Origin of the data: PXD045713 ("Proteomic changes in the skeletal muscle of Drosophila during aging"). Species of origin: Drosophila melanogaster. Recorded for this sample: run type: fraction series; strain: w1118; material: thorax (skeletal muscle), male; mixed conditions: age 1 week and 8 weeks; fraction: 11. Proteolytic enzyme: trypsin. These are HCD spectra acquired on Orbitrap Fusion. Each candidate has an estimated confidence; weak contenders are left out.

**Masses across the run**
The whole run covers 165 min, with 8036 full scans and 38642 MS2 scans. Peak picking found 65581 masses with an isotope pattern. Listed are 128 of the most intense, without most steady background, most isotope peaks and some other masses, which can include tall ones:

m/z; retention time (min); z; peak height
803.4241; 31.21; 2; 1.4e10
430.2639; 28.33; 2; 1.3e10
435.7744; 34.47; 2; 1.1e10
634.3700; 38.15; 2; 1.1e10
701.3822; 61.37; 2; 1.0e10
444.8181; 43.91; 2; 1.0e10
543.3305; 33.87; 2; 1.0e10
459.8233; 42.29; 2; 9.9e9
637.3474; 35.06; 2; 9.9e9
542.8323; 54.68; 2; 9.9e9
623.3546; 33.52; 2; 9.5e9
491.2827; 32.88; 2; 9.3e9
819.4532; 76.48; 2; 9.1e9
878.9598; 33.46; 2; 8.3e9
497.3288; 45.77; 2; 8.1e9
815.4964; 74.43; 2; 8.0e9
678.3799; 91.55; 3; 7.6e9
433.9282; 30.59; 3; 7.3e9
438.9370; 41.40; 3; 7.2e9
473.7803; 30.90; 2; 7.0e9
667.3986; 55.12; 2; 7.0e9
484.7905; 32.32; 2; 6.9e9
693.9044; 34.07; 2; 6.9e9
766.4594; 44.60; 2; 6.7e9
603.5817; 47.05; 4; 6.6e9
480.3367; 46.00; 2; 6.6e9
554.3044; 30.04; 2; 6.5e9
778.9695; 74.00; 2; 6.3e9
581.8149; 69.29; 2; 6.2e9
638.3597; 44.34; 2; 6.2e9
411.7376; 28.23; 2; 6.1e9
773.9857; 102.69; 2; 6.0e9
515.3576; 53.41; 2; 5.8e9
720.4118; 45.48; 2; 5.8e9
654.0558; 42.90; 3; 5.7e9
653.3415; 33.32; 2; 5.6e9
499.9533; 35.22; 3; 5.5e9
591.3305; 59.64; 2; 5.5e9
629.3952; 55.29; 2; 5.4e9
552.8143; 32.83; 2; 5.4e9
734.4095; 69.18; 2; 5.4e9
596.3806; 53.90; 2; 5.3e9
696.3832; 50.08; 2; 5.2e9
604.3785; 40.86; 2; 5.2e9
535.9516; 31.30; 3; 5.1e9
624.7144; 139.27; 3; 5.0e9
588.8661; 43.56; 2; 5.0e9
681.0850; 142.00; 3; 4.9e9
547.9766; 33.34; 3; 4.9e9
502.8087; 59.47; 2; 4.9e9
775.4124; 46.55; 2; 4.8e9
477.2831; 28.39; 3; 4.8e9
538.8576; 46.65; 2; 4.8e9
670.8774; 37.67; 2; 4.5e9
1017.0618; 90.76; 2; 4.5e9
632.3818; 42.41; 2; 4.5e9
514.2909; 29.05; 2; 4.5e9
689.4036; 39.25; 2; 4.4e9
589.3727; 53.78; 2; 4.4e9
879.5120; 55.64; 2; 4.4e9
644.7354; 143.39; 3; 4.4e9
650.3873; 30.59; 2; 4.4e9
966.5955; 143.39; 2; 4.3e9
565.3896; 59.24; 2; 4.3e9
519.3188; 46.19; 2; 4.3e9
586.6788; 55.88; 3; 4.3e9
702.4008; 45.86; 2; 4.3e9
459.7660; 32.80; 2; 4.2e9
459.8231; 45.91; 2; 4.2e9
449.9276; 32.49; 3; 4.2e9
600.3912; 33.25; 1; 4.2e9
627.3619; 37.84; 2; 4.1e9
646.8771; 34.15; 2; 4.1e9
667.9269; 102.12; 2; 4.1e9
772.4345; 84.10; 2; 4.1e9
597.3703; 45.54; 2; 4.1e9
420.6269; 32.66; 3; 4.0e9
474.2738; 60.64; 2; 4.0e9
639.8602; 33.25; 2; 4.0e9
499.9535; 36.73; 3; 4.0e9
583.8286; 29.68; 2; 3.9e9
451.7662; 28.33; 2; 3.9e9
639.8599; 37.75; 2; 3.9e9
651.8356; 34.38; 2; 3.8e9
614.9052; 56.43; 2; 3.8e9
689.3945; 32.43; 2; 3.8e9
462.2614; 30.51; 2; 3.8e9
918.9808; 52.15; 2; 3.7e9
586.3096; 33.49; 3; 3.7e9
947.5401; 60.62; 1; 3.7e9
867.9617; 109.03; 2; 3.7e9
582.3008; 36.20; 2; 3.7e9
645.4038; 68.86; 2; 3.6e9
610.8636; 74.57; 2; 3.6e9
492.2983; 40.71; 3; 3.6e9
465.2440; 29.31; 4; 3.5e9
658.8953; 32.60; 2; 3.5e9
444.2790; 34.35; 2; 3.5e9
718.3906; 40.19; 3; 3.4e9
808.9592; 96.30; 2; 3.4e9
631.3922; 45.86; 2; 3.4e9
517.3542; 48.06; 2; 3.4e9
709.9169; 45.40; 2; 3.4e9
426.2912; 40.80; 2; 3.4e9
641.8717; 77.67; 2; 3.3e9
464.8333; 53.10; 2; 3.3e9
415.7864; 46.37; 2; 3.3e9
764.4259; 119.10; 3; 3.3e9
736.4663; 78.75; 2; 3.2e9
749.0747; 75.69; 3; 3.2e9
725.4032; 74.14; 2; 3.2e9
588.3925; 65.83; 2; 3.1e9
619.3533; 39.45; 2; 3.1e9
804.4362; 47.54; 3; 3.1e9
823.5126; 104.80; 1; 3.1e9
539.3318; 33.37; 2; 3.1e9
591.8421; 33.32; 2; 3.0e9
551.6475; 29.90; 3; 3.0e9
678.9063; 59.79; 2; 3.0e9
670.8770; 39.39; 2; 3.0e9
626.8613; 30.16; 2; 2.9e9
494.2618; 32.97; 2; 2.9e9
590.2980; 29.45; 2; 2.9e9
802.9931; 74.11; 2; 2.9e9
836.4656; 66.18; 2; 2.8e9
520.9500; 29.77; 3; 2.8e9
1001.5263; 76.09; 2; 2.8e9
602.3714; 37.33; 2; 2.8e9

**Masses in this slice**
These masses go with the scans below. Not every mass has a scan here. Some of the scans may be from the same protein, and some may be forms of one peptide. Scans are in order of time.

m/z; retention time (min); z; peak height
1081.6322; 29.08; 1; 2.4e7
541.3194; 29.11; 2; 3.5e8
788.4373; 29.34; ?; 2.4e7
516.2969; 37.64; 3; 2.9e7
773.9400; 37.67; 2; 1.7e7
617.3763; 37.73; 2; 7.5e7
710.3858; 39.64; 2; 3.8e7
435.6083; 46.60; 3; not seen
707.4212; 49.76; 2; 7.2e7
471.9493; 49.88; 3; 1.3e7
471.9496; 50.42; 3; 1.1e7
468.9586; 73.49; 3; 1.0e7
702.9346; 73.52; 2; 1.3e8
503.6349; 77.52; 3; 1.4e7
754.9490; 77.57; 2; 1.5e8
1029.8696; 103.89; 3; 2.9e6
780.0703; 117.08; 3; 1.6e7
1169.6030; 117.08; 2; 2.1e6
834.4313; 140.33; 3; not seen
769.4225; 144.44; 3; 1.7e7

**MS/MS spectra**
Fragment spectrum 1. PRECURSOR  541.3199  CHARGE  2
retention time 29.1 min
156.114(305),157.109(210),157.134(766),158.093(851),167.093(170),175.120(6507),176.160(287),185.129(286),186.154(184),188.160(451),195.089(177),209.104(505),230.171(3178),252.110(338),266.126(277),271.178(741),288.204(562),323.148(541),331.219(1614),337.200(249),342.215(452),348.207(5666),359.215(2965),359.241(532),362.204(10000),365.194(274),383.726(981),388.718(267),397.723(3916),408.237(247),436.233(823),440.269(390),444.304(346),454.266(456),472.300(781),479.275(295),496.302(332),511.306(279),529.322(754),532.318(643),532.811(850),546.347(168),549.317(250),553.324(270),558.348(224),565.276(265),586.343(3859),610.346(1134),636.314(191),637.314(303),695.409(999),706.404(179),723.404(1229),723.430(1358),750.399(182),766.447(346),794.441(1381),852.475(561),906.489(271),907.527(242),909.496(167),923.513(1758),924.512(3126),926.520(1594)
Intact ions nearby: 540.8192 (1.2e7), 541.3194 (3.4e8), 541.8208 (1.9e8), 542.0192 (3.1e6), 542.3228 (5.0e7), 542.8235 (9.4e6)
First choice: [+229.1629]-ELGGHAIR
Probability: 0.99
Also possible: nothing close
Protein: Cathepsin B, isoform A (CtsB, Q9VY87)
What each peak is: 157.109 (y1-H2O), 157.134 (internal-AI-CO), 158.093 (y1-NH3), 167.093 (internal-GH-CO), 175.120 (y1), 185.129 (internal-AI), 195.089 (internal-GH), 209.104 (internal-HA), 230.171 (cleaved tag), 252.110 (internal-GGH), 266.126 (internal-GHA), 271.178 (y2-NH3), 288.204 (y2), 323.148 (internal-GGHA), 331.219 (a1), 342.215 (y3-NH3), 359.215 (b1), 359.241 (y3), 362.204 (b5^2+), 365.194 (internal-LGGH), 388.718 (b6-H2O^2+), 397.723 (b6^2+), 444.304 (a2), 454.266 (b7^2+), 472.300 (b2), 479.275 (y4-NH3), 496.302 (y4), 511.306 (b3-H2O), 529.322 (b3), 532.318 (prec-H2O^2+), 532.811 (prec-NH3^2+), 553.324 (y5), 558.348 (a4), 586.343 (b4), 610.346 (y6), 695.409 (a5), 706.404 (y7-NH3), 723.404 (b5), 723.430 (y7), 766.447 (a6), 794.441 (b6), 907.527 (b7)

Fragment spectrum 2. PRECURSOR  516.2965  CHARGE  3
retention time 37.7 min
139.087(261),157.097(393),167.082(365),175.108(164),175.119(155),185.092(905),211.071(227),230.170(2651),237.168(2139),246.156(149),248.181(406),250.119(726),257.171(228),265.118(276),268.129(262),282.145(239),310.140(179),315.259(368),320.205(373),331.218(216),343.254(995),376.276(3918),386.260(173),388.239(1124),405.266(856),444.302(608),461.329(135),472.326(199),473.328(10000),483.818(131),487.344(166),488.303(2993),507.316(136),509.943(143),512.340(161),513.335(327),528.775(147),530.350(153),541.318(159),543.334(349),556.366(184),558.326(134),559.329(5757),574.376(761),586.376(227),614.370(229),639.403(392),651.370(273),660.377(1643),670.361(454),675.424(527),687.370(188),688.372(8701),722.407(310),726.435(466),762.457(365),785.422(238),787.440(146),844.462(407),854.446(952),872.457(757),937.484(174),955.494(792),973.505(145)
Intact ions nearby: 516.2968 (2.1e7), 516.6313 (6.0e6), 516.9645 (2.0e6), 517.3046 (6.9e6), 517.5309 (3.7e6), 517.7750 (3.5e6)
First choice: [+229.1629]-LTDEPSTTPK[+229.1629]
Probability: 0.99
Also possible: nothing close
Protein: GEO08256p1 (CT27394, Q9W306)
What each peak is: 157.097 (internal-PS-CO), 167.082 (internal-PS-H2O), 185.092 (internal-PS), 230.170 (cleaved tag), 237.168 (y2^2+), 315.259 (a1), 343.254 (b1), 376.276 (y1), 444.302 (b2), 473.328 (y2), 541.318 (b3-H2O), 556.366 (y3-H2O), 559.329 (b3), 574.376 (y3), 660.377 (a4), 670.361 (b4-H2O), 675.424 (y4), 688.372 (b4), 762.457 (y5), 785.422 (b5), 844.462 (a6), 854.446 (b6-H2O), 872.457 (b6), 955.494 (b7-H2O), 973.505 (b7)

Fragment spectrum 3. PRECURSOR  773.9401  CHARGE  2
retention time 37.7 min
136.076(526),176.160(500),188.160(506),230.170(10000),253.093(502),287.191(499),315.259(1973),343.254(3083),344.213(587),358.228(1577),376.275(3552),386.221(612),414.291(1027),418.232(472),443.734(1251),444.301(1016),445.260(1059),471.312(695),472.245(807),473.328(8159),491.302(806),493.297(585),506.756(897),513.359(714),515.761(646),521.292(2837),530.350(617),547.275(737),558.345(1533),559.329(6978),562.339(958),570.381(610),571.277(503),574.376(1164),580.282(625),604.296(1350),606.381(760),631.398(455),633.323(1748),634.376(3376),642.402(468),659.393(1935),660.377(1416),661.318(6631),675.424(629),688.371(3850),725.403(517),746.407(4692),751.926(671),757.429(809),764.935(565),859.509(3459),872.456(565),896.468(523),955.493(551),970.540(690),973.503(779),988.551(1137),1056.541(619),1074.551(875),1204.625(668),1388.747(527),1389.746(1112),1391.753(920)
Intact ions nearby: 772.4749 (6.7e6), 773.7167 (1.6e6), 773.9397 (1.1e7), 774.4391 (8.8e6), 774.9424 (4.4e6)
The same neutral mass as scan 2, at another charge and at about the same time. The peaks in common include scan 2's b3, b4, b6, b7, y1, y2, y3 and y4.
First choice: [+229.1629]-LTDEPSTTPK[+229.1629]
Probability: 0.99
Also possible: nothing close
Protein: GEO08256p1 (CT27394, Q9W306)
What each peak is: 230.170 (cleaved tag), 315.259 (a1), 343.254 (b1), 376.275 (y1), 444.301 (b2), 473.328 (y2), 559.329 (b3), 574.376 (y3), 660.377 (a4), 675.424 (y4), 688.371 (b4), 764.935 (prec-H2O^2+), 859.509 (y6), 872.456 (b6), 955.493 (b7-H2O), 970.540 (y7-H2O), 973.503 (b7), 988.551 (y7), 1056.541 (b8-H2O), 1074.551 (b8), 1204.625 (y9)

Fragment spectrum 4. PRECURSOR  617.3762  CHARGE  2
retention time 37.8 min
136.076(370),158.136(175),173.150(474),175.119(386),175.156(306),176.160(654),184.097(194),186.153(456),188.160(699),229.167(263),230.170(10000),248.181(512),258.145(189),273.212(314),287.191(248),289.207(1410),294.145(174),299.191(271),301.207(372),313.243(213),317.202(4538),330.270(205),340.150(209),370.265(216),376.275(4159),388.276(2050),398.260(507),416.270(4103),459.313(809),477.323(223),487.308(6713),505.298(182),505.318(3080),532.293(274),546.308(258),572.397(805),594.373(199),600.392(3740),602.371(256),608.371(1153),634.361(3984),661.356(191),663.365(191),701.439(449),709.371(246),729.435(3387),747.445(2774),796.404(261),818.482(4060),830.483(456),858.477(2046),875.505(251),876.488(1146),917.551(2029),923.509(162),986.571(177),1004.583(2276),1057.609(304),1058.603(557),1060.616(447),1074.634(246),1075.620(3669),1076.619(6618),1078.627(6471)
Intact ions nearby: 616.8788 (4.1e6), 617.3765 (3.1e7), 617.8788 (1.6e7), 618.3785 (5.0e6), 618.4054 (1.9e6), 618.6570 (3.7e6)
First choice: [+229.1629]-SVAIEEK[+229.1629]
Probability: 0.99
Also possible: nothing close
Protein: Clumsy, isoform B (clumsy, Q0E8N6)
What each peak is: 230.170 (cleaved tag), 289.207 (a1), 317.202 (b1), 376.275 (y1), 388.276 (a2), 398.260 (b2-H2O), 416.270 (b2), 459.313 (a3), 487.308 (b3), 505.318 (y2), 572.397 (a4), 600.392 (b4), 608.371 (prec-H2O^2+), 634.361 (y3), 701.439 (a5), 729.435 (b5), 747.445 (y4), 818.482 (y5), 830.483 (a6), 858.477 (b6), 917.551 (y6)

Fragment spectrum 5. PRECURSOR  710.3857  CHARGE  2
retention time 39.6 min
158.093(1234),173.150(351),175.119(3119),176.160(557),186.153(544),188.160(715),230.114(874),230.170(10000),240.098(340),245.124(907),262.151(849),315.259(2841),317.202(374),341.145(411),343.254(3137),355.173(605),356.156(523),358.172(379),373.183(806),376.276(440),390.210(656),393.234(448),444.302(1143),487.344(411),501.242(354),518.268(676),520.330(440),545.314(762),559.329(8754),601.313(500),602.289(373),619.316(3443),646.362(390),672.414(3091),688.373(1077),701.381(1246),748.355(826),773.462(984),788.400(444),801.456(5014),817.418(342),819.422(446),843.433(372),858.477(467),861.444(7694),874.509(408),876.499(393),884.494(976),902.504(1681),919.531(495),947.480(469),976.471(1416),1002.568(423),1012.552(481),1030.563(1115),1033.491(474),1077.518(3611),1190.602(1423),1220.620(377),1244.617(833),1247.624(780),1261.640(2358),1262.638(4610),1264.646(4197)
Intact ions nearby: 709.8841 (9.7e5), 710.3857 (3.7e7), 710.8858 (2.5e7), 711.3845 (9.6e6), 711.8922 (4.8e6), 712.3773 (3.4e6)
First choice: [+229.1629]-LTDLETQQSR
Probability: 0.99
Also possible: nothing close
Protein: Tyrosine-protein phosphatase non-receptor type 61F (Ptp61F, Q9W0G1)
What each peak is: 158.093 (y1-NH3), 175.119 (y1), 230.114 (internal-TQ), 230.170 (cleaved tag), 245.124 (y2-NH3), 262.151 (y2), 315.259 (a1), 343.254 (b1), 358.172 (internal-TQQ), 373.183 (y3-NH3), 390.210 (y3), 444.302 (b2), 501.242 (y4-NH3), 518.268 (y4), 559.329 (b3), 602.289 (y5-NH3), 619.316 (y5), 672.414 (b4), 701.381 (prec-H2O^2+), 748.355 (y6), 773.462 (a5), 801.456 (b5), 843.433 (y7-H2O), 861.444 (y7), 874.509 (a6), 884.494 (b6-H2O), 902.504 (b6), 976.471 (y8), 1002.568 (a7), 1012.552 (b7-H2O), 1030.563 (b7), 1077.518 (y9)
Probable second peptide in the scan: [+229.1629]-SIDENLSGK[+229.1629], charge 2, m/z 710.91; its peaks: 376.276 (y1), 520.330 (y3), 545.314 (b3), 788.400 (b5), 876.499 (y6)

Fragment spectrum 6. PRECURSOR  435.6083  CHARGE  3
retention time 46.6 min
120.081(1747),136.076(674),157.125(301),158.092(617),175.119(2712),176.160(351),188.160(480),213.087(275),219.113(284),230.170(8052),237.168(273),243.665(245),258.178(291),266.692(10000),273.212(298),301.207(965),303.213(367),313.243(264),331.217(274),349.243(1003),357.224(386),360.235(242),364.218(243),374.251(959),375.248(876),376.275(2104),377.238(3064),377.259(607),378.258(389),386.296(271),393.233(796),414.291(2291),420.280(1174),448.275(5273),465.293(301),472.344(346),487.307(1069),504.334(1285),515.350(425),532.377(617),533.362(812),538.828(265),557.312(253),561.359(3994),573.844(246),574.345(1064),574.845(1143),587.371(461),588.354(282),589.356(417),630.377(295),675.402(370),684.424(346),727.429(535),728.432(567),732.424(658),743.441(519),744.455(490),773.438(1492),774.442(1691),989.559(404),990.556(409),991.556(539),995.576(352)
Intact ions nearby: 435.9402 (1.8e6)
First choice: [+229.1629]-FALPDK[+229.1629]R
Probability: 0.65
Also possible: anything else, 0.35
Protein: Cathepsin B, isoform A (CtsB, Q9VY87), if the peptide is right
What each peak is: 120.081 (imm F), 158.092 (y1-NH3), 175.119 (y1), 213.087 (internal-PD), 230.170 (cleaved tag), 258.178 (y2-NH3^2+), 266.692 (y2^2+), 349.243 (a1), 364.218 (y4-NH3^2+), 377.238 (b1), 420.280 (a2), 448.275 (b2), 515.350 (y2-NH3), 532.377 (y2), 533.362 (a3), 561.359 (b3), 630.377 (y3-NH3), 727.429 (y4-NH3), 744.455 (y4), 773.438 (b5)

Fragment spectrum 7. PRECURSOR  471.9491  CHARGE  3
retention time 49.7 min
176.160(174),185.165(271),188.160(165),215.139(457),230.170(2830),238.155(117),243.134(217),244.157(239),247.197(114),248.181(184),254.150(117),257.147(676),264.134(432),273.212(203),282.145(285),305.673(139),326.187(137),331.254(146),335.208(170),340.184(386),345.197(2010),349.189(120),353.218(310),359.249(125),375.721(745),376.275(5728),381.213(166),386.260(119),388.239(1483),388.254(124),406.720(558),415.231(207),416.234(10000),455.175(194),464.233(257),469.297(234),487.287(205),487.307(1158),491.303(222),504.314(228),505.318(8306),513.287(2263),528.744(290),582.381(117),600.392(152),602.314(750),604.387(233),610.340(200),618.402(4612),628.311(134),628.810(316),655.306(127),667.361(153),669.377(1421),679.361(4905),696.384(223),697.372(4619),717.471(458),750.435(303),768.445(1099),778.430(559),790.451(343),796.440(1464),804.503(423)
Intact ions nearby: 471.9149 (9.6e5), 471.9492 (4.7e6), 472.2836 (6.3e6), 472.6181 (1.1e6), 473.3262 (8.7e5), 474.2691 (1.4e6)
First choice: [+229.1629]-DAPPSVLEK[+229.1629]
Probability: 0.99
Also possible: nothing close
Protein: Putative apoptosis-inducing factor 1, mitochondrial (AIF, Q9VQ79)
What each peak is: 215.139 (internal-LE-CO), 230.170 (cleaved tag), 243.134 (internal-LE), 244.157 (y2-H2O^2+), 264.134 (internal-PPS-H2O), 282.145 (internal-PPS), 345.197 (b1), 359.249 (y1-NH3), 376.275 (y1), 381.213 (internal-PPSV), 388.239 (a2), 416.234 (b2), 487.307 (y2-H2O), 505.318 (y2), 513.287 (b3), 600.392 (y3-H2O), 610.340 (b4), 618.402 (y3), 669.377 (a5), 679.361 (b5-H2O), 697.372 (b5), 717.471 (y4), 768.445 (a6), 778.430 (b6-H2O), 796.440 (b6), 804.503 (y5)

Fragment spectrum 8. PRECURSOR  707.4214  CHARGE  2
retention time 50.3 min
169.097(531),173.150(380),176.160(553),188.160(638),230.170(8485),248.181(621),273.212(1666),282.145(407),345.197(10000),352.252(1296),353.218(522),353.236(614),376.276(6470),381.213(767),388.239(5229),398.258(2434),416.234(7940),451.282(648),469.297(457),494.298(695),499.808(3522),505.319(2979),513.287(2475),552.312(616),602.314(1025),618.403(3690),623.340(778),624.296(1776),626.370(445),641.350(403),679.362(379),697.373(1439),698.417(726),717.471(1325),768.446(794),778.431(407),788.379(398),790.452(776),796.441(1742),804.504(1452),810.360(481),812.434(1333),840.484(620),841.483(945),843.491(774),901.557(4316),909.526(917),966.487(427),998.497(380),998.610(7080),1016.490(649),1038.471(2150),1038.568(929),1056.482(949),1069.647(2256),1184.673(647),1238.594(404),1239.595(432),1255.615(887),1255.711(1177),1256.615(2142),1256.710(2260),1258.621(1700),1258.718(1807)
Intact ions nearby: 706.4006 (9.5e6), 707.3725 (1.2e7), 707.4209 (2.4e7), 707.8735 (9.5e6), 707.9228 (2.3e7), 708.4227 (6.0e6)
Same neutral mass as scan 7, in a different charge state. The peaks in common include scan 7's b3, b5, b6, y1, y2, y3, y4 and y5.
First choice: [+229.1629]-DAPPSVLEK[+229.1629]
Probability: 0.99
Also possible: nothing close
Protein: Putative apoptosis-inducing factor 1, mitochondrial (AIF, Q9VQ79)
What each peak is: 169.097 (internal-AP), 230.170 (cleaved tag), 282.145 (internal-PPS), 345.197 (b1), 376.276 (y1), 381.213 (internal-PPSV), 388.239 (a2), 416.234 (b2), 451.282 (y6^2+), 494.298 (internal-PPSVL), 499.808 (y7^2+), 505.319 (y2), 513.287 (b3), 618.403 (y3), 623.340 (internal-PPSVLE), 679.362 (b5-H2O), 697.373 (b5), 698.417 (prec-H2O^2+), 717.471 (y4), 768.446 (a6), 778.431 (b6-H2O), 796.441 (b6), 804.504 (y5), 901.557 (y6), 909.526 (b7), 998.610 (y7), 1038.568 (b8), 1069.647 (y8)

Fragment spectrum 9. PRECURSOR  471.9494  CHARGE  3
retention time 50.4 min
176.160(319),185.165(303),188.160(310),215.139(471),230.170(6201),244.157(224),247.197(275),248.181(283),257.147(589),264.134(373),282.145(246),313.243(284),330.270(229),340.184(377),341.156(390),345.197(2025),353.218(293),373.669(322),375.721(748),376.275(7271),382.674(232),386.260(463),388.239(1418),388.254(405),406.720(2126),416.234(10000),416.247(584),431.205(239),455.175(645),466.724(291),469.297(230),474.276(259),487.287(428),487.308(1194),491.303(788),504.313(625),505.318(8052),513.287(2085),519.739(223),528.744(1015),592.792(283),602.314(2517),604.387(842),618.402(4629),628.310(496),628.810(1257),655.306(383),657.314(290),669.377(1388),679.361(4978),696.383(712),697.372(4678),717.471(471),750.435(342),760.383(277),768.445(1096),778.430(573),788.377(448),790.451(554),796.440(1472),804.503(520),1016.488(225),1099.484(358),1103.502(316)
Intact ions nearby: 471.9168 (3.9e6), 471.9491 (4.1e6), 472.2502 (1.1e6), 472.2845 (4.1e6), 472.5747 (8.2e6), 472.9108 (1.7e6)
The same precursor as scan 7. Shared peaks include that scan's b3, b5, b6, y1, y2, y3, y4 and y5.
First choice: [+229.1629]-DAPPSVLEK[+229.1629]
Probability: 0.99
Also possible: nothing close
Protein: Putative apoptosis-inducing factor 1, mitochondrial (AIF, Q9VQ79)
What each peak is: 230.170 (cleaved tag), 244.157 (y2-H2O^2+), 264.134 (internal-PPS-H2O), 282.145 (internal-PPS), 345.197 (b1), 376.275 (y1), 388.239 (a2), 416.234 (b2), 487.308 (y2-H2O), 505.318 (y2), 513.287 (b3), 618.402 (y3), 669.377 (a5), 679.361 (b5-H2O), 697.372 (b5), 717.471 (y4), 768.445 (a6), 778.430 (b6-H2O), 796.440 (b6), 804.503 (y5)

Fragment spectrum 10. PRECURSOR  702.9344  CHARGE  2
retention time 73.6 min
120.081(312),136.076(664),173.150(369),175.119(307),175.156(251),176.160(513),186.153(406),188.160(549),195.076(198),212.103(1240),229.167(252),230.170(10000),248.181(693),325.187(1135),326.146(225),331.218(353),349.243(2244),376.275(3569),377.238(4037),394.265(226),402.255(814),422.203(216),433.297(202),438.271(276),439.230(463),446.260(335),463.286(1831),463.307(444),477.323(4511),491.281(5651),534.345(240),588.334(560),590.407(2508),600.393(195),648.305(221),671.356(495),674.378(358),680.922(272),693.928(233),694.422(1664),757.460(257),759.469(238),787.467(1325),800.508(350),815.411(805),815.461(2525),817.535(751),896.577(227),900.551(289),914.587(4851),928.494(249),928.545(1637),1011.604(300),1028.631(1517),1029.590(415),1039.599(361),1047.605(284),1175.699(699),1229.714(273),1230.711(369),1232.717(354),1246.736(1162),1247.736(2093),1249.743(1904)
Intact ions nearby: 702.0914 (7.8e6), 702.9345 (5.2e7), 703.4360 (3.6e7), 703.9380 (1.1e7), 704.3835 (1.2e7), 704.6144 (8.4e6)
First choice: [+229.1629]-FNPNLITK[+229.1629]
Probability: 0.99
Also possible: nothing close
Protein: Lipoyl synthase, mitochondrial (Las, Q7JQW6)
What each peak is: 120.081 (imm F), 212.103 (internal-NP), 230.170 (cleaved tag), 325.187 (internal-PNL), 326.146 (internal-NPN), 349.243 (a1), 376.275 (y1), 377.238 (b1), 438.271 (internal-PNLI), 439.230 (internal-NPNL), 463.286 (a2), 477.323 (y2), 491.281 (b2), 588.334 (b3), 590.407 (y3), 693.928 (prec-H2O^2+), 694.422 (prec-NH3^2+), 787.467 (a5), 800.508 (y5-NH3), 815.461 (b5), 817.535 (y5), 896.577 (y6-H2O), 900.551 (a6), 914.587 (y6), 928.545 (b6), 1011.604 (y7-NH3), 1028.631 (y7), 1029.590 (b7)

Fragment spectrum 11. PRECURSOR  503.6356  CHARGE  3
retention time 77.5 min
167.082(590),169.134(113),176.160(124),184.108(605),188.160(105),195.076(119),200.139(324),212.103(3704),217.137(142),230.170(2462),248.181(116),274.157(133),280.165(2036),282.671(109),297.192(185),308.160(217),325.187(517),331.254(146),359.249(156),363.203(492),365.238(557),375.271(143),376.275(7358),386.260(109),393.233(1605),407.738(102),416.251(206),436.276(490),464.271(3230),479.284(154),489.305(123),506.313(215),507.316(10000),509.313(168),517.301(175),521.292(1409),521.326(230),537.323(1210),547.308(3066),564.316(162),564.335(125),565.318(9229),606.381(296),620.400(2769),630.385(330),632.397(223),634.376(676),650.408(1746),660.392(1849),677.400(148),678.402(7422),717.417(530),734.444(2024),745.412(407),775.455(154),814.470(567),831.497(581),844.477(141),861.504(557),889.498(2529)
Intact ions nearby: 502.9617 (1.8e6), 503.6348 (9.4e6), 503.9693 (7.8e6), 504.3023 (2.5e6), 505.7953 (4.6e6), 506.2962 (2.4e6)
First choice: [+229.1629]-YATLPNIMK[+229.1629]
Probability: 0.99
Also possible: nothing close
Protein: Electron transfer flavoprotein subunit beta (Etfb, Q8MR58)
What each peak is: 184.108 (internal-PN-CO), 212.103 (internal-PN), 230.170 (cleaved tag), 325.187 (internal-LPN), 359.249 (y1-NH3), 365.238 (a1), 376.275 (y1), 393.233 (b1), 407.738 (y5-NH3^2+), 416.251 (y5^2+), 436.276 (a2), 464.271 (b2), 489.305 (y2-H2O), 507.316 (y2), 537.323 (a3), 547.308 (b3-H2O), 565.318 (b3), 620.400 (y3), 650.408 (a4), 660.392 (b4-H2O), 678.402 (b4), 717.417 (y4-NH3), 734.444 (y4), 775.455 (b5), 814.470 (y5-NH3), 831.497 (y5), 861.504 (a6), 889.498 (b6)

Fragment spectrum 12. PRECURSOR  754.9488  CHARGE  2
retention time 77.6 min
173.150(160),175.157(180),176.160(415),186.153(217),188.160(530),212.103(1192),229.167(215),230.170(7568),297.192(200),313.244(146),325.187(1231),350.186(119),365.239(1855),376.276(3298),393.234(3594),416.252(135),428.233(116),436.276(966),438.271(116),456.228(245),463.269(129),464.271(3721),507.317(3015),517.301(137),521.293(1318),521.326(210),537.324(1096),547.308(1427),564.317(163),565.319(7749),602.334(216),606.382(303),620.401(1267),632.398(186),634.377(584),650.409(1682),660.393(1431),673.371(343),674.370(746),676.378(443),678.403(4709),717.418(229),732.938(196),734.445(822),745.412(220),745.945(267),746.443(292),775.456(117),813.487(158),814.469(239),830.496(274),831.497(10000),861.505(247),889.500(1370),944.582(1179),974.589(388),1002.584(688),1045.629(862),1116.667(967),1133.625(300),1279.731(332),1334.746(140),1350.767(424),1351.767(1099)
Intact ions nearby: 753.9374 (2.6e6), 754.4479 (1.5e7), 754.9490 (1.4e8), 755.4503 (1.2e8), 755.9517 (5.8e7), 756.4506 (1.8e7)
Same neutral mass as scan 11, in a different charge state and at about the same time. Shared peaks include scan 11's b5, b6, y1, y2, y3, y4, y5 and y5^2+.
First choice: [+229.1629]-YATLPNIMK[+229.1629]
Probability: 0.99
Also possible: nothing close
Protein: Electron transfer flavoprotein subunit beta (Etfb, Q8MR58)
What each peak is: 212.103 (internal-PN), 230.170 (cleaved tag), 325.187 (internal-LPN), 365.239 (a1), 376.276 (y1), 393.234 (b1), 416.252 (y5^2+), 436.276 (a2), 438.271 (internal-LPNI), 456.228 (internal-PNIM), 464.271 (b2), 507.317 (y2), 537.324 (a3), 547.308 (b3-H2O), 565.319 (b3), 620.401 (y3), 650.409 (a4), 660.393 (b4-H2O), 678.403 (b4), 717.418 (y4-NH3), 734.445 (y4), 745.945 (prec-H2O^2+), 746.443 (prec-NH3^2+), 775.456 (b5), 814.469 (y5-NH3), 831.497 (y5), 861.505 (a6), 889.500 (b6), 944.582 (y6), 974.589 (a7), 1002.584 (b7), 1045.629 (y7), 1116.667 (y8), 1133.625 (b8)

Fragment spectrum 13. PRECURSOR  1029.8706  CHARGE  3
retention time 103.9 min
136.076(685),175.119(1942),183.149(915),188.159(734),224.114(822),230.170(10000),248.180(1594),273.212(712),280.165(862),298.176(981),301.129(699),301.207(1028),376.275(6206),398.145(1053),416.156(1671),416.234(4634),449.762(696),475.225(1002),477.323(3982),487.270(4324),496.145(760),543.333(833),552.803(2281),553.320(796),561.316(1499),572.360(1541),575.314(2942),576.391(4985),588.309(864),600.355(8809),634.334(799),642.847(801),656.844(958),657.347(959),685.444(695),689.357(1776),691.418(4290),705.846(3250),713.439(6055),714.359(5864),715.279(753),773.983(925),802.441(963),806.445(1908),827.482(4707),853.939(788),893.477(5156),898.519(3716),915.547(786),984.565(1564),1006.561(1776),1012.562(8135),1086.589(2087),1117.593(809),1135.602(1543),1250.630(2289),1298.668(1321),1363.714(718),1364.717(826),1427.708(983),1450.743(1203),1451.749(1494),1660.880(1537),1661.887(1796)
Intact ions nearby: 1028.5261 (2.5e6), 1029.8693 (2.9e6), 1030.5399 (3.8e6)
First choice: [+229.1629]-ADALINANHYDPLSIDEISDDVTK[+229.1629]
Probability: 0.99
Also possible: nothing close
Protein: Trio (trio, Q7KY09)
What each peak is: 136.076 (imm Y), 230.170 (cleaved tag), 273.212 (a1), 280.165 (internal-PLS-H2O), 298.176 (internal-PLS), 301.129 (internal-HY), 301.207 (b1), 376.275 (y1), 416.156 (internal-HYD), 416.234 (b2), 477.323 (y2), 487.270 (b3), 572.360 (a4), 575.314 (b9^2+), 576.391 (y3), 600.355 (b4), 656.844 (b10^2+), 657.347 (b10^2+ M+1), 685.444 (a5), 691.418 (y4), 705.846 (b11-NH3^2+), 713.439 (b5), 714.359 (b11^2+), 806.445 (y5), 827.482 (b6), 853.939 (b14-H2O^2+), 893.477 (y6), 898.519 (b7), 984.565 (a8), 1006.561 (y7), 1012.562 (b8), 1117.593 (y8-H2O), 1135.602 (y8), 1250.630 (y9), 1363.714 (y10), 1364.717 (y10 M+1), 1427.708 (b11), 1450.743 (y11), 1451.749 (y11 M+1), 1660.880 (y13), 1661.887 (y13 M+1)

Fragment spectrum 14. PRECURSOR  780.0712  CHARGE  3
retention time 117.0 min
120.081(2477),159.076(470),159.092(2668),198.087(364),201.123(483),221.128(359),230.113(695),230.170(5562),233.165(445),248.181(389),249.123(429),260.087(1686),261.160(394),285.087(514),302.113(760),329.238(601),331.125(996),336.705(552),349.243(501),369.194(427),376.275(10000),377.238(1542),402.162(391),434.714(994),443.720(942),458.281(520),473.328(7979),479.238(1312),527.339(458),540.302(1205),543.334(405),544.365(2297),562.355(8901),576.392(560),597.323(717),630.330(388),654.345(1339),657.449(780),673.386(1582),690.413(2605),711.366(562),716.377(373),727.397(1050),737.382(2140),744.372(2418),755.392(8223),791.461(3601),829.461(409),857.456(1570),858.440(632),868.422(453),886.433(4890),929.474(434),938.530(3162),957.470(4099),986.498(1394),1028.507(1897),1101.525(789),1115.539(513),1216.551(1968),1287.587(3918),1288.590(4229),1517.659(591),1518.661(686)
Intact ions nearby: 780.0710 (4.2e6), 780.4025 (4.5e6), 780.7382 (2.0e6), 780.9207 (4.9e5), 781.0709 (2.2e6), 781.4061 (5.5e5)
First choice: [+229.1629]-FYGGTMAASGDIFTQWK[+229.1629]
Probability: 0.99
Also possible: nothing close
Protein: Regucalcin (Smp-30, D9HS27)
What each peak is: 120.081 (imm F), 159.076 (internal-GT), 159.092 (imm W), 221.128 (internal-FT-CO), 230.113 (internal-TQ), 230.170 (cleaved tag), 233.165 (internal-IF-CO), 249.123 (internal-FT), 260.087 (internal-SGD), 261.160 (internal-IF), 331.125 (internal-ASGD), 349.243 (a1), 376.275 (y1), 377.238 (b1), 540.302 (b2), 562.355 (y2), 597.323 (b3), 654.345 (b4), 673.386 (y3-NH3), 690.413 (y3), 727.397 (a5), 737.382 (b5-H2O), 755.392 (b5), 791.461 (y4), 858.440 (a6), 868.422 (b6-H2O), 886.433 (b6), 929.474 (a7), 938.530 (y5), 957.470 (b7), 1028.507 (b8), 1115.539 (b9), 1287.587 (b11), 1288.590 (b11 M+1)

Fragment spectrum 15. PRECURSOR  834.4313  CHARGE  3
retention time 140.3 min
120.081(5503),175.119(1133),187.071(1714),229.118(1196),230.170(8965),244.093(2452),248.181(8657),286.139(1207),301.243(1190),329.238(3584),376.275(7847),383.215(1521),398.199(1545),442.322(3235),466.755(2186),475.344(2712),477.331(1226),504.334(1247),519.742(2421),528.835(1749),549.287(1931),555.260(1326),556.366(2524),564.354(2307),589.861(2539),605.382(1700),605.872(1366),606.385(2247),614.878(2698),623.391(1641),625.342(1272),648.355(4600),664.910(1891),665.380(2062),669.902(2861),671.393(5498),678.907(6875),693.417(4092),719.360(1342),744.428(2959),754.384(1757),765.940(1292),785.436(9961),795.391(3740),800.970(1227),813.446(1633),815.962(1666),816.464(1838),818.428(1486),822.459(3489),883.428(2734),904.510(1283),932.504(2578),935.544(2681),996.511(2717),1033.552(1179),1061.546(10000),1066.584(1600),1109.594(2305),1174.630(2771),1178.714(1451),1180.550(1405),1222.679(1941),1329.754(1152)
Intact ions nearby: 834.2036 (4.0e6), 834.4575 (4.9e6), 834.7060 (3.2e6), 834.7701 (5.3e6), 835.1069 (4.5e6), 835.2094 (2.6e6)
First choice: [+229.1629]-DGFVM[+15.9949]GEGAAVLLLEELEHAR
Probability: 0.99
Also possible: nothing close
Protein: beta-ketoacyl-[acyl-carrier-protein] synthase I (CG12170, Q8IGI4)
What each peak is: 120.081 (imm F), 175.119 (y1), 230.170 (cleaved tag), 383.215 (y3), 549.287 (b3), 625.342 (y5), 648.355 (b4), 754.384 (y6), 795.391 (b5), 883.428 (y7), 996.511 (y8), 1109.594 (y9), 1180.550 (b10), 1222.679 (y10)

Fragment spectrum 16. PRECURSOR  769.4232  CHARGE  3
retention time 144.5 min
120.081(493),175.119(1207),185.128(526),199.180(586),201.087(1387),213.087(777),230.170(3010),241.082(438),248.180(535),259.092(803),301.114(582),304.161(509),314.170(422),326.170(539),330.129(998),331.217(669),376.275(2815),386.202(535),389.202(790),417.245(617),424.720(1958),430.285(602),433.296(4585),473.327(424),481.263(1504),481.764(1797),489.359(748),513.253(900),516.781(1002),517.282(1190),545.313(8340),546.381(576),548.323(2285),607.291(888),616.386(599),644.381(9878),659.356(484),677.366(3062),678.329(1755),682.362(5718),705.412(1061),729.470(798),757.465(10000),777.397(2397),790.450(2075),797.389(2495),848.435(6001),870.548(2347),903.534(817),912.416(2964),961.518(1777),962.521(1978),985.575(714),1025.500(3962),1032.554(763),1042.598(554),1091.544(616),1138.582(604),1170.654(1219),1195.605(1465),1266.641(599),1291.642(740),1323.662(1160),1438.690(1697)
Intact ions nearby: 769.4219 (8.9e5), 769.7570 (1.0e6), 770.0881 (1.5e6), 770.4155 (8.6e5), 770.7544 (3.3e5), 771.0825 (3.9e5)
First choice: [+229.1629]-DFDAVAIAEELLLEDGK[+229.1629]
Probability: 0.99
Also possible: nothing close
Protein: 5'-nucleotidase domain-containing protein 1 (Nt5a, Q961B3)
What each peak is: 120.081 (imm F), 230.170 (cleaved tag), 314.170 (internal-IAE), 330.129 (internal-AEE), 376.275 (y1), 433.296 (y2), 548.323 (y3), 607.291 (b3), 659.356 (y4-H2O), 677.366 (y4), 678.329 (b4), 777.397 (b5), 790.450 (y5), 848.435 (b6), 903.534 (y6), 961.518 (b7), 962.521 (b7 M+1), 1032.554 (b8)

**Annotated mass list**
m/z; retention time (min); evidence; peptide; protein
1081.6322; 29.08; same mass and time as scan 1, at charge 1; [+229.1629]-ELGGHAIR; CtsB
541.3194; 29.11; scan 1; [+229.1629]-ELGGHAIR; CtsB
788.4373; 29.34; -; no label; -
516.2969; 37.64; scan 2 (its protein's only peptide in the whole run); [+229.1629]-LTDEPSTTPK[+229.1629]; GEO08256p1 (Q9W306) (rests on one peptide)
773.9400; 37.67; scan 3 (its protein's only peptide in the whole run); [+229.1629]-LTDEPSTTPK[+229.1629]; GEO08256p1 (Q9W306) (rests on one peptide)
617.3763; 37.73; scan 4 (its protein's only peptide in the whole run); [+229.1629]-SVAIEEK[+229.1629]; clumsy (rests on one peptide)
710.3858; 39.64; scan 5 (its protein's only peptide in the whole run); [+229.1629]-LTDLETQQSR; Ptp61F (rests on one peptide)
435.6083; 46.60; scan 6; [+229.1629]-FALPDK[+229.1629]R (uncertain); CtsB, if the peptide is right
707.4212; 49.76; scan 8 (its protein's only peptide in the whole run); [+229.1629]-DAPPSVLEK[+229.1629]; AIF (rests on one peptide)
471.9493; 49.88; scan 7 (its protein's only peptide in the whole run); [+229.1629]-DAPPSVLEK[+229.1629]; AIF (rests on one peptide)
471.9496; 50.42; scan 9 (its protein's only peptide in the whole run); [+229.1629]-DAPPSVLEK[+229.1629]; AIF (rests on one peptide)
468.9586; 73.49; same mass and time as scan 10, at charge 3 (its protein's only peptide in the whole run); [+229.1629]-FNPNLITK[+229.1629]; Las (rests on one peptide)
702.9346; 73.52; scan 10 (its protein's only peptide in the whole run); [+229.1629]-FNPNLITK[+229.1629]; Las (rests on one peptide)
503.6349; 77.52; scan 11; [+229.1629]-YATLPNIMK[+229.1629]; Etfb
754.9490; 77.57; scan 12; [+229.1629]-YATLPNIMK[+229.1629]; Etfb
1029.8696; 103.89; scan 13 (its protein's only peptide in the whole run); [+229.1629]-ADALINANHYDPLSIDEISDDVTK[+229.1629]; trio (rests on one peptide)
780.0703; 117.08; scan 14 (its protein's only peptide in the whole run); [+229.1629]-FYGGTMAASGDIFTQWK[+229.1629]; Smp-30 (rests on one peptide)
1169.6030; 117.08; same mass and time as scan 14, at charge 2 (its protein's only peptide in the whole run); [+229.1629]-FYGGTMAASGDIFTQWK[+229.1629]; Smp-30 (rests on one peptide)
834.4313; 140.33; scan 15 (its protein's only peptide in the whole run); [+229.1629]-DGFVM[+15.9949]GEGAAVLLLEELEHAR; beta-ketoacyl-[acyl-carrier-protein] synthase I (Q8IGI4) (rests on one peptide)
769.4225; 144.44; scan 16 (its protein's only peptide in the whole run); [+229.1629]-DFDAVAIAEELLLEDGK[+229.1629]; Nt5a (rests on one peptide)